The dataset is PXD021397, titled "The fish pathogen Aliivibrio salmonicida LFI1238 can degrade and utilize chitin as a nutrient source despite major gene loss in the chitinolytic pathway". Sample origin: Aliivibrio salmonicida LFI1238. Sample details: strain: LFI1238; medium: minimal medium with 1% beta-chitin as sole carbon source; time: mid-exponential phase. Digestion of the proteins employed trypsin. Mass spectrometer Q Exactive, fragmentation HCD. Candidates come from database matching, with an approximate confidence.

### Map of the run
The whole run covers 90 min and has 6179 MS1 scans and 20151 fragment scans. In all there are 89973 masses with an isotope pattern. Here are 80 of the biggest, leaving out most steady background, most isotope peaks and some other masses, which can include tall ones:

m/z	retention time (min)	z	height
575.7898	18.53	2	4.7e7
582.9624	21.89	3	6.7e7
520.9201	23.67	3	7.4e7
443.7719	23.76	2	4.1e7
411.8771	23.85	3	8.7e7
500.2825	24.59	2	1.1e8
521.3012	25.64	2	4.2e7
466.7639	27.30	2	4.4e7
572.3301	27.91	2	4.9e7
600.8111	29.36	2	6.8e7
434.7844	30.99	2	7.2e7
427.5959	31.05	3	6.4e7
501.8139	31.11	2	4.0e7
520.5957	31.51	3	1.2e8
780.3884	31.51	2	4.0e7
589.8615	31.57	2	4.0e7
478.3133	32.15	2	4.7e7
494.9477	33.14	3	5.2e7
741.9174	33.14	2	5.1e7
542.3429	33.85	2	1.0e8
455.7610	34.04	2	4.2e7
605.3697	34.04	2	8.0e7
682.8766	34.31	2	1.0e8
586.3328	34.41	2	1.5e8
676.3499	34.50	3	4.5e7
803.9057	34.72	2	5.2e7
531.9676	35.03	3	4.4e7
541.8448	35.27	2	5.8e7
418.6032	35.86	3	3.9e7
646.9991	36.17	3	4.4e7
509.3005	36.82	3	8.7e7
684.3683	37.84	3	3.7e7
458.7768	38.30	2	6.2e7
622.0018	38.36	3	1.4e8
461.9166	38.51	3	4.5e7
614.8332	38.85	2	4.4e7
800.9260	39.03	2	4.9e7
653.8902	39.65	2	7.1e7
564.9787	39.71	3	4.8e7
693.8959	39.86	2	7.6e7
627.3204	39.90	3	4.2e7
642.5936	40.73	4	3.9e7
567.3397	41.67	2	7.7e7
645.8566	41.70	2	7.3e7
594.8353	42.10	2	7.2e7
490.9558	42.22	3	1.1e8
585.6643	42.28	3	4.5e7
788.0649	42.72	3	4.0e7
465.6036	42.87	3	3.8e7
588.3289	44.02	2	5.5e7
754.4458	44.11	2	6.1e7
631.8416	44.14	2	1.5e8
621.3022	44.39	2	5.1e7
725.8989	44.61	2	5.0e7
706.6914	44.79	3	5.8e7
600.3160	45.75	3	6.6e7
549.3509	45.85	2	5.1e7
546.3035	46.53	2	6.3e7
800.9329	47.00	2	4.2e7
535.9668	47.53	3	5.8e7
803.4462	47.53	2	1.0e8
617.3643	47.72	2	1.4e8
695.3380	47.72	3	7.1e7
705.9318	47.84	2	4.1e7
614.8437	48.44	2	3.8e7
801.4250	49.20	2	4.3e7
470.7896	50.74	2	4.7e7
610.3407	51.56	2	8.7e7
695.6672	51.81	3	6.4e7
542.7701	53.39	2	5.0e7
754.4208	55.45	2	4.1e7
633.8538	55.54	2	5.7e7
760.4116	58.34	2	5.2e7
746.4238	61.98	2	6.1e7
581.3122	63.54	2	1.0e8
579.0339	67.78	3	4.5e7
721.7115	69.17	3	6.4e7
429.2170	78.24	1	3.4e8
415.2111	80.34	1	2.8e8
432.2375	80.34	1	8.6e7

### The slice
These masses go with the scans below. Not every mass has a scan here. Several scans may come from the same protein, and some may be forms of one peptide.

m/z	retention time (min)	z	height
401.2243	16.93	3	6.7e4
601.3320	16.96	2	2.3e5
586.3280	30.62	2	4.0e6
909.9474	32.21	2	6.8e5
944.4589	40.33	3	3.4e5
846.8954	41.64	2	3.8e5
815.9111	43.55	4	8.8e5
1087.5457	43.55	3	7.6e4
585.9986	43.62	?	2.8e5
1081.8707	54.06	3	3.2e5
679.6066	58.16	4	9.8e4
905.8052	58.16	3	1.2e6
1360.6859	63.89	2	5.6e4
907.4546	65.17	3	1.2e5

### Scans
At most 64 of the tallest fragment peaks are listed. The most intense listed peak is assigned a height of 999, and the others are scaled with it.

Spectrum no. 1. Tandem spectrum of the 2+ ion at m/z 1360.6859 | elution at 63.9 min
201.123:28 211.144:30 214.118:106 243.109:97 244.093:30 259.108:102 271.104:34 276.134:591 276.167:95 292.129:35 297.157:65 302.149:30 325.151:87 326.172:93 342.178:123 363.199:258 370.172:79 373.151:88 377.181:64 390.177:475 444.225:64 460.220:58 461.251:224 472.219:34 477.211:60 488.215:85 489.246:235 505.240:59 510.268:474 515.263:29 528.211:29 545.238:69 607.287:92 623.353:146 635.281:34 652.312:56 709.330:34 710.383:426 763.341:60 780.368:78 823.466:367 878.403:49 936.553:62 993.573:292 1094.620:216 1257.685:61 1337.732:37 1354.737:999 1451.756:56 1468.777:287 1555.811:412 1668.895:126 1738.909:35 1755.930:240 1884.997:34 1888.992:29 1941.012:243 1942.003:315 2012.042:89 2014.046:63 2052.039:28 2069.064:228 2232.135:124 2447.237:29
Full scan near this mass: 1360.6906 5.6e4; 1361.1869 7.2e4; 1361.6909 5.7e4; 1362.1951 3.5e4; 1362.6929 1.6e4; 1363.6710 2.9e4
What it could be:
1. FQNVYGAGQSLSNPYTGILSIFSTR 99%
Source protein: NAD dependent epimerase/dehydratase (VSAL_I3029, B6EHD6)
What each peak is:
201.123	int(SL)
214.118	int(NV)
243.109	int(QN)
259.108	b2-NH3
276.134	b2
276.167	y2
292.129	int(YGA)
342.178	int(QNV)
363.199	y3
373.151	b3-NH3
377.181	int(NVY)
390.177	b3
461.251	a4
472.219	b4-NH3
489.246	b4
505.240	int(QNVY)
510.268	y4
623.353	y5
635.281	b5-NH3
652.312	b5
709.330	b6
710.383	y6
763.341	b7-NH3
780.368	b7
823.466	y7
936.553	y8
993.573	y9
1094.620	y10
1257.685	y11
1354.737	y12
1451.756	y13-NH3
1468.777	y13
1555.811	y14
1668.895	y15
1738.909	y16-NH3
1755.930	y16
1941.012	y18
1942.003	y18 iso1
2012.042	y19
2052.039	y20-NH3
2069.064	y20
2232.135	y21

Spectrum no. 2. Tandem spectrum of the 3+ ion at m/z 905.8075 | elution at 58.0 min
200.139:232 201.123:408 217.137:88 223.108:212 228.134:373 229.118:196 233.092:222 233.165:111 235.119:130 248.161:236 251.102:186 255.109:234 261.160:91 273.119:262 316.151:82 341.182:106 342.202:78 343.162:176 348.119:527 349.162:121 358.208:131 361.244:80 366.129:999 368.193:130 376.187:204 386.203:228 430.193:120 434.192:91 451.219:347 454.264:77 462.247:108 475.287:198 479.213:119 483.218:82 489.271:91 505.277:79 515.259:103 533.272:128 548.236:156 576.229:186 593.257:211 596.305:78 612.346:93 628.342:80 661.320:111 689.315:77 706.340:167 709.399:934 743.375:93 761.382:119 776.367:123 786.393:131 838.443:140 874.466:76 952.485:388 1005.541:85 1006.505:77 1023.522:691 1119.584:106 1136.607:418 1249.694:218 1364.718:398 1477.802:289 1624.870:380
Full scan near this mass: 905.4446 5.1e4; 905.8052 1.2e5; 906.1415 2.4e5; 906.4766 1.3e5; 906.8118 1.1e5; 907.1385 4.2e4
What it could be:
1. YSDINIGGSAIFLDLLANEPHNITK 99%
Source protein: NAD dependent epimerase/dehydratase (VSAL_I3029, B6EHD6)
What each peak is:
200.139	int(IN-CO)
201.123	int(DI-CO)
223.108	a2
228.134	int(IN)
229.118	int(DI)
233.092	b2-H2O
233.165	int(IF-CO)
235.119	int(PH)
248.161	y2
251.102	b2
261.160	int(IF)
273.119	int(GGSA)
316.151	int(SDI)
342.202	int(LDL)
343.162	int(DIN)
348.119	b3-H2O
349.162	int(PHN)
361.244	y3
366.129	b3
376.187	int(FLD)
430.193	int(SDIN)
451.219	a4
462.247	int(PHNI)
475.287	y4
479.213	b4
489.271	int(IFLD)
576.229	b5-NH3
593.257	b5
612.346	y5
689.315	b6-NH3
706.340	b6
709.399	y6
838.443	y7
952.485	y8
1005.541	y19(2+)
1023.522	y9
1119.584	y10-NH3
1136.607	y10
1249.694	y11
1364.718	y12
1477.802	y13
1624.870	y14

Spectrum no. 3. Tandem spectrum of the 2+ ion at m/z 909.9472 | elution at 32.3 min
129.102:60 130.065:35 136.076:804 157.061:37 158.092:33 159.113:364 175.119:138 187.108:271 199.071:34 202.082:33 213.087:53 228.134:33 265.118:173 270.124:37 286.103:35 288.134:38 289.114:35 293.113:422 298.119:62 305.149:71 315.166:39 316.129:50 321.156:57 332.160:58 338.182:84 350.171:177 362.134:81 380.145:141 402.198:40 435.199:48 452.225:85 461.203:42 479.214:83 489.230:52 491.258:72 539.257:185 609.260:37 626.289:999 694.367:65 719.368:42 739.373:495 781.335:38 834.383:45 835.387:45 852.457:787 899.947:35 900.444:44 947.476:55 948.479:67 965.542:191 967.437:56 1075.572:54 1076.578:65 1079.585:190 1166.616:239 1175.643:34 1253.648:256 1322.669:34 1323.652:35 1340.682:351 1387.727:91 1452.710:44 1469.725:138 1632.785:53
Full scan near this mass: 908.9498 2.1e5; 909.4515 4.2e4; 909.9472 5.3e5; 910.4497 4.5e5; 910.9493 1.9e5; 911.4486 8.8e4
What it could be:
1. SVYESSSNILISSNYR 99%
Source protein: NAD dependent epimerase/dehydratase (VSAL_I3029, B6EHD6)
What each peak is:
136.076	Imm-Y
158.092	y1-NH3
159.113	a2
175.119	y1
187.108	b2
202.082	int(SN)
228.134	int(NI)
265.118	int(YE-CO)
289.114	int(SSN)
293.113	int(YE)
315.166	int(SNI)
321.156	y2-NH3
332.160	b3-H2O
338.182	y2
350.171	b3
362.134	int(YES-H2O)
380.145	int(YES)
402.198	int(SSNI)
435.199	y3-NH3
452.225	y3
461.203	b4-H2O
479.214	b4
539.257	y4
609.260	y5-NH3
626.289	y5
739.373	y6
852.457	y7
965.542	y8
967.437	b9
1079.585	y9
1166.616	y10
1253.648	y11
1322.669	y12-H2O
1323.652	y12-NH3
1340.682	y12
1469.725	y13
1632.785	y14

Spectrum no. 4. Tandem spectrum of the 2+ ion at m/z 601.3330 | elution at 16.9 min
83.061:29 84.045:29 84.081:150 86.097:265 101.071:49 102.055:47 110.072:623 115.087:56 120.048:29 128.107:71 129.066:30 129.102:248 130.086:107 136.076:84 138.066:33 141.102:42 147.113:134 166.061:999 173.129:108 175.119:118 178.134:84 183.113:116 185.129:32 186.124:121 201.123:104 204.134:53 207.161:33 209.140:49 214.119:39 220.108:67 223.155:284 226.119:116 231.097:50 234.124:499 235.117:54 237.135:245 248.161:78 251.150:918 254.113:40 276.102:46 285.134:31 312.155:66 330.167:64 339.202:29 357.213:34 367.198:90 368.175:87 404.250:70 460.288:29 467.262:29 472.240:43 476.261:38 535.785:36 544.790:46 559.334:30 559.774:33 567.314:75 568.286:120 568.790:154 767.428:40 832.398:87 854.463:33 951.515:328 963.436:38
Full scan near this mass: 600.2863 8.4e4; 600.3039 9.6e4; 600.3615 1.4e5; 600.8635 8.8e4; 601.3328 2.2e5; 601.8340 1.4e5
What it could be:
1. IHPSSIYGVTK 99%
Source protein: NAD dependent epimerase/dehydratase (VSAL_I3029, B6EHD6)
What each peak is:
84.081	Imm-K-NH3
86.097	Imm-L/I
110.072	Imm-H
129.102	y1-H2O
130.086	y1-NH3
136.076	Imm-Y
147.113	y1
173.129	int(SI-CO)
183.113	int(SI-H2O)
201.123	int(SI)
223.155	a2
235.117	int(HP)
248.161	y2
251.150	b2
404.250	y4
476.261	y9(2+)
535.785	y10-H2O(2+)
544.790	y10(2+)
567.314	y5
767.428	y7
854.463	y8
951.515	y9

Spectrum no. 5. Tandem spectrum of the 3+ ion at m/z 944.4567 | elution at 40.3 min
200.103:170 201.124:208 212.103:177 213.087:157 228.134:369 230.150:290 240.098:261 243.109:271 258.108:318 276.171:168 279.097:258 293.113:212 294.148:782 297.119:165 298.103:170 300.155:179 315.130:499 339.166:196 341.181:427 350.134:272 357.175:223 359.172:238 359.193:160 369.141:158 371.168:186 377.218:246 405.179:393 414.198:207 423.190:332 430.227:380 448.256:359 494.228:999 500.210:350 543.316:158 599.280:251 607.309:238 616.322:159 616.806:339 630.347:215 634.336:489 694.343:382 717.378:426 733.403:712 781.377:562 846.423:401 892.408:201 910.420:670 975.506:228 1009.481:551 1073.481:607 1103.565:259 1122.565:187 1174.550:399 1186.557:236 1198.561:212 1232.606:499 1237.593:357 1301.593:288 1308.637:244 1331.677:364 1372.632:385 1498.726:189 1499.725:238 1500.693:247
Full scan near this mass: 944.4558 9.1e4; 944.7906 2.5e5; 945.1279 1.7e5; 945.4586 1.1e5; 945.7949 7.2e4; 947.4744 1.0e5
What it could be:
1. KFTAWVNQQEVQADLYESSIAEM[Oxidation]K 99%
Source protein: NAD dependent epimerase/dehydratase (VSAL_I3029, B6EHD6)
What each peak is:
200.103	int(QA)
201.124	int(SI)
228.134	int(VQ)
230.150	y2-CH4SO
240.098	int(QE-H2O)
243.109	int(NQ)
258.108	int(QE)
276.171	b2
293.113	int(YE)
294.148	y2
300.155	int(ADL)
315.130	int(QAD)
339.166	y6-NH3(2+)
357.175	int(QEV)
359.172	int(TAW)
359.193	y3-CH4SO
371.168	int(NQQ)
377.218	b3
405.179	y3-H2O
414.198	int(VQAD)
423.190	y3
430.227	y4-CH4SO
448.256	b4
494.228	y4
500.210	int(NQQE)
543.316	y5-CH4SO
607.309	y5
616.322	b5-H2O
616.806	b10(2+)
630.347	y6-CH4SO
634.336	b5
694.343	y6
717.378	y7-CH4SO
733.403	b6
781.377	y7
846.423	y8-CH4SO
892.408	y8-H2O
910.420	y8
975.506	b8
1009.481	y9-CH4SO
1073.481	y9
1103.565	b9
1122.565	y10-CH4SO
1186.557	y10
1232.606	b10
1237.593	y11-CH4SO
1301.593	y11
1308.637	y12-CH4SO
1331.677	b11
1372.632	y12
1500.693	y13

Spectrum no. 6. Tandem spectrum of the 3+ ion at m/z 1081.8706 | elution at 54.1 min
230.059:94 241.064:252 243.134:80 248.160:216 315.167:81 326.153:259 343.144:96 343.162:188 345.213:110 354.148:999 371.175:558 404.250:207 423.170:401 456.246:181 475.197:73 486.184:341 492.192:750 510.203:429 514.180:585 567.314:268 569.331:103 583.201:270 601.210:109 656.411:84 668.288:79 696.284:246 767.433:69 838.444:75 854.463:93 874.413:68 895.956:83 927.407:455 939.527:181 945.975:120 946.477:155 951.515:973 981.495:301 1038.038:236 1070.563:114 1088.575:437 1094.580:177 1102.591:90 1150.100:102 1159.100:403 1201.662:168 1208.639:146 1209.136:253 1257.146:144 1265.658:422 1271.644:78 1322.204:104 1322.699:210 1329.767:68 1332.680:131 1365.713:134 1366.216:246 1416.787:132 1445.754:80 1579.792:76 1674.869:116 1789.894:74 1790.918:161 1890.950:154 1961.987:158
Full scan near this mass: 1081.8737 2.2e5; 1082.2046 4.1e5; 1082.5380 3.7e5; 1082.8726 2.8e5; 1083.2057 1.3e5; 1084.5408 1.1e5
Against scan 4, the neutral mass is about 2041.94 Da heavier. The peaks in common include scan 4's y2, y4, y5, y7, y8 and y9.
What it could be:
1. C[Pyro-carbamidomethyl]PLC[Carbamidomethyl]SINVELLATDEESKIHPSSIYGVTK 75%
2. anything else 25%
Source protein: NAD dependent epimerase/dehydratase (VSAL_I3029, B6EHD6), if the peptide is right
What each peak is:
241.064	b2
243.134	int(EL)
248.160	y2
315.167	int(SIN)
326.153	a3
343.162	int(NVE)
354.148	b3
371.175	int(PLC[Carbamidomethyl])
404.250	y4
456.246	int(INVE)
475.197	int(C[Carbamidomethyl]SIN)
486.184	a4
514.180	b4
567.314	y5
583.201	b5-H2O
601.210	b5
696.284	b6-H2O
767.433	y7
854.463	y8
927.407	b8
945.975	y17(2+)
946.477	y17(2+) iso1
951.515	y9
981.495	y18(2+)
1038.038	y19(2+)
1070.563	y10-H2O
1088.575	y10
1094.580	y20(2+)
1150.100	y21-H2O(2+)
1159.100	y21(2+)
1201.662	y11
1208.639	y22(2+)
1209.136	y22(2+) iso1
1257.146	y23-NH3(2+)
1265.658	y23(2+)
1322.204	y24(2+)
1322.699	y24(2+) iso1
1365.713	y25(2+)
1366.216	y25(2+) iso1
1416.787	y13
1674.869	y15
1789.894	y16
1890.950	y17
1961.987	y18

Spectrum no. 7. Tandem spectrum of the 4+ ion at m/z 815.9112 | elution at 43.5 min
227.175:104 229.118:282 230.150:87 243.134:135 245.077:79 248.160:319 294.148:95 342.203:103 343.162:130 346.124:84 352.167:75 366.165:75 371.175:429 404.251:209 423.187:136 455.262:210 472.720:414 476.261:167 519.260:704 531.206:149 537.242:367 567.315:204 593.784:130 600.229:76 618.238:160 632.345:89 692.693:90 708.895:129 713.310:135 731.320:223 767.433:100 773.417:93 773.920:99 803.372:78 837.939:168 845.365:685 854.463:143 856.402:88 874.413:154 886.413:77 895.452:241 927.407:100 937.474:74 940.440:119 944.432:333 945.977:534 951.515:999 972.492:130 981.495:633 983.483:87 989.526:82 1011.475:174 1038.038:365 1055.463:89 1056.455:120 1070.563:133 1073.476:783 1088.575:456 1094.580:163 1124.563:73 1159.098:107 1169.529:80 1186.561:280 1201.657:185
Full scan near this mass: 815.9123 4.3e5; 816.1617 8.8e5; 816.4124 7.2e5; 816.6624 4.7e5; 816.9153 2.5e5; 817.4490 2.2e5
Compared with scan 4, the neutral mass is about 2058.96 Da heavier. Recurring here: scan 4's y2, y4, y5, y7, y8, y9 and y9(2+).
What it could be:
1. C[Carbamidomethyl]PLC[Carbamidomethyl]SINVELLATDEESKIHPSSIYGVTK 95%
Source protein: NAD dependent epimerase/dehydratase (VSAL_I3029, B6EHD6)
What each peak is:
227.175	int(LL)
229.118	int(VE)
230.150	y2-H2O
243.134	int(EL)
245.077	int(DE)
248.160	y2
342.203	int(VEL)
343.162	int(NVE)
346.124	int(TDE)
371.175	b3
404.251	y4
476.261	y9(2+)
531.206	b4
567.315	y5
600.229	b5-H2O
618.238	b5
708.895	y13(2+)
713.310	b6-H2O
731.320	b6
767.433	y7
773.417	y14(2+)
773.920	y14(2+) iso1
837.939	y15(2+)
845.365	b7
854.463	y8
895.452	y16(2+)
927.407	b8-NH3
944.432	b8
945.977	y17(2+)
951.515	y9
972.492	y18-H2O(2+)
981.495	y18(2+)
1038.038	y19(2+)
1055.463	b9-H2O
1056.455	b9-NH3
1070.563	y10-H2O
1073.476	b9
1088.575	y10
1094.580	y20(2+)
1159.098	y21(2+)
1169.529	b10-NH3
1186.561	b10
1201.657	y11

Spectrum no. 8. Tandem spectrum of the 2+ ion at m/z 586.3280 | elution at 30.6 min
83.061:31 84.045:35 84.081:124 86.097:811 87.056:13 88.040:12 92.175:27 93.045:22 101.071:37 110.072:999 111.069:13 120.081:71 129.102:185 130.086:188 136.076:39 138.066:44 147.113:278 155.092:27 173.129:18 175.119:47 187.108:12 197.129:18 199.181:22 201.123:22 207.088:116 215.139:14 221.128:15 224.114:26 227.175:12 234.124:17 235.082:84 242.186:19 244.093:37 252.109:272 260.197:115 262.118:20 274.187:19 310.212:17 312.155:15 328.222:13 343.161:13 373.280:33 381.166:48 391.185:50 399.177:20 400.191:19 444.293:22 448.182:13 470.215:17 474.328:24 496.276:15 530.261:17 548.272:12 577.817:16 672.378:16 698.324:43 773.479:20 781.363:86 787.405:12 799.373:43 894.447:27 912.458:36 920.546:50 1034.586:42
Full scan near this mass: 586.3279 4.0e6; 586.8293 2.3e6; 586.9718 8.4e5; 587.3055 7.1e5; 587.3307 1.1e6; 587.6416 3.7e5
What it could be:
1. HNFADLTLIK 99%
Source protein: NAD dependent epimerase/dehydratase (VSAL_I3029, B6EHD6)
What each peak is:
84.081	Imm-K-NH3
86.097	Imm-L/I
87.056	Imm-N
88.040	Imm-D
110.072	Imm-H
120.081	Imm-F
129.102	y1-H2O
130.086	y1-NH3
147.113	y1
197.129	int(LT-H2O)
199.181	int(LI-CO)
215.139	int(LT)
224.114	a2
227.175	int(LI)
234.124	int(NF-CO)
235.082	b2-NH3
242.186	y2-H2O
252.109	b2
260.197	y2
262.118	int(NF)
310.212	int(LTL-H2O)
328.222	int(LTL)
373.280	y3
381.166	b3-H2O
391.185	b7-H2O(2+)
399.177	b3
400.191	b7(2+)
448.182	int(NFAD)
470.215	b4
474.328	y4
577.817	parent-NH3(2+)
698.324	b6
773.479	y7
781.363	b7-H2O
799.373	b7
894.447	b8-H2O
912.458	b8
920.546	y8
1034.586	y9

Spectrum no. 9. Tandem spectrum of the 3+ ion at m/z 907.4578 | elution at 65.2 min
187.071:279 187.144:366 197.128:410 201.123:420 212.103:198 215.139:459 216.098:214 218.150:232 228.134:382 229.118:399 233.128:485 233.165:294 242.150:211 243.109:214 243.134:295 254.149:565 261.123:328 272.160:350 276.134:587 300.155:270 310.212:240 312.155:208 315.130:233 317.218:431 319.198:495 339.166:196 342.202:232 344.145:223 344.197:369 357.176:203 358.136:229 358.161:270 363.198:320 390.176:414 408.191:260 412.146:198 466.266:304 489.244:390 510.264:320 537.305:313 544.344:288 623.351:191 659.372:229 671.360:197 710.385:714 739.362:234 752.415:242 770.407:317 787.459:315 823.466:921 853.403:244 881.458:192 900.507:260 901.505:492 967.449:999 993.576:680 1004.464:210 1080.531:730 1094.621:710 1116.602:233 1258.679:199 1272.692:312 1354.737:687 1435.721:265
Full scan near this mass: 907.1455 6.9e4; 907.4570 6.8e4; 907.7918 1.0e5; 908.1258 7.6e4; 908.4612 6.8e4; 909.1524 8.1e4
Same neutral mass as scan 1, at another charge. Recurring here: that scan's y3, y4, y5, y6, y7, y9, y10 and y12.
What it could be:
1. FQNVYGAGQSLSNPYTGILSIFSTR 90%
Source protein: NAD dependent epimerase/dehydratase (VSAL_I3029, B6EHD6)
What each peak is:
276.134	b2
363.198	y3
390.176	b3
489.244	b4
510.264	y4
623.351	y5
710.385	y6
823.466	y7
993.576	y9
1094.621	y10
1354.737	y12
Probably co-isolated: ASLLDDQLNLSLNGFNTLQDNLGIK (3+, m/z 906.14): b3 272.160, y3 317.218, y5 544.344, y6 659.372

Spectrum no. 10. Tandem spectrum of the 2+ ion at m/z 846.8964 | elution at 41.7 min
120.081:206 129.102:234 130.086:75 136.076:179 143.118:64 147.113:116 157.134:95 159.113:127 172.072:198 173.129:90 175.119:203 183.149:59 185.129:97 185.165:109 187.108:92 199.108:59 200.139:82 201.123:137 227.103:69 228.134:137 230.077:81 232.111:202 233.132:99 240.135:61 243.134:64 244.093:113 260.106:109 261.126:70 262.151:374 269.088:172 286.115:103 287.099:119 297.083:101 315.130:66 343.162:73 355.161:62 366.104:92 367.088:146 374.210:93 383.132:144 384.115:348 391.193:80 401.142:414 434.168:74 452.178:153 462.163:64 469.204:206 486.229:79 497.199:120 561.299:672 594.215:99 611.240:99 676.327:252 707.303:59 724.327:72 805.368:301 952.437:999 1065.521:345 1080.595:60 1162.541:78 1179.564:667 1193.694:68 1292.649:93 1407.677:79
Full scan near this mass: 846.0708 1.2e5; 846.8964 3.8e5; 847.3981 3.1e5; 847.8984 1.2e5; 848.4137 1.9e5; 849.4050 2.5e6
What it could be:
1. NGNDINIFEDGLESR 99%
Source protein: NAD dependent epimerase/dehydratase (VSAL_I3029, B6EHD6)
What each peak is:
120.081	Imm-F
172.072	b2
175.119	y1
200.139	int(IN-CO)
228.134	int(IN)
230.077	int(ND)
243.134	int(LE)
262.151	y2
269.088	b3-NH3
286.115	b3
287.099	int(GND)
343.162	int(NDI)
383.132	b4-H2O
384.115	b4-NH3
391.193	y3
401.142	b4
497.199	b5-NH3
561.299	y5
611.240	b6-NH3
676.327	y6
724.327	b7-NH3
805.368	y7
952.437	y8
1065.521	y9
1162.541	y10-NH3
1179.564	y10
1292.649	y11
1407.677	y12

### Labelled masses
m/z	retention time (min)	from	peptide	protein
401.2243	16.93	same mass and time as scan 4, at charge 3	IHPSSIYGVTK	NAD dependent epimerase/dehydratase (B6EHD6)
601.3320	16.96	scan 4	IHPSSIYGVTK	NAD dependent epimerase/dehydratase (B6EHD6)
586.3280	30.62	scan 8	HNFADLTLIK	NAD dependent epimerase/dehydratase (B6EHD6)
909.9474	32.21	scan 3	SVYESSSNILISSNYR	NAD dependent epimerase/dehydratase (B6EHD6)
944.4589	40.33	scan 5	KFTAWVNQQEVQADLYESSIAEM[Oxidation]K	NAD dependent epimerase/dehydratase (B6EHD6)
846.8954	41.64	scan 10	NGNDINIFEDGLESR	NAD dependent epimerase/dehydratase (B6EHD6)
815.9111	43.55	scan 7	C[Carbamidomethyl]PLC[Carbamidomethyl]SINVELLATDEESKIHPSSIYGVTK	NAD dependent epimerase/dehydratase (B6EHD6)
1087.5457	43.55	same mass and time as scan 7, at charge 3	C[Carbamidomethyl]PLC[Carbamidomethyl]SINVELLATDEESKIHPSSIYGVTK	NAD dependent epimerase/dehydratase (B6EHD6)
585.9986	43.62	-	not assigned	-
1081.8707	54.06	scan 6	C[Pyro-carbamidomethyl]PLC[Carbamidomethyl]SINVELLATDEESKIHPSSIYGVTK (uncertain)	NAD dependent epimerase/dehydratase (B6EHD6), if the peptide is right
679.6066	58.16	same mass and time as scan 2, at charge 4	YSDINIGGSAIFLDLLANEPHNITK	NAD dependent epimerase/dehydratase (B6EHD6)
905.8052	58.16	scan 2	YSDINIGGSAIFLDLLANEPHNITK	NAD dependent epimerase/dehydratase (B6EHD6)
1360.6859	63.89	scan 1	FQNVYGAGQSLSNPYTGILSIFSTR	NAD dependent epimerase/dehydratase (B6EHD6)
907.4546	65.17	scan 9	FQNVYGAGQSLSNPYTGILSIFSTR	NAD dependent epimerase/dehydratase (B6EHD6)

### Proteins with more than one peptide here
- Scans 1, 2, 3, 4, 5, 7, 8, 9 and 10: 8 peptides of NAD dependent epimerase/dehydratase (VSAL_I3029, B6EHD6). These scans cover residues 99-123, 165-193, 216-240, 243-257, 302-317, 323-332 and 349-372 of its 378 residues. Scan 6 may belong here too.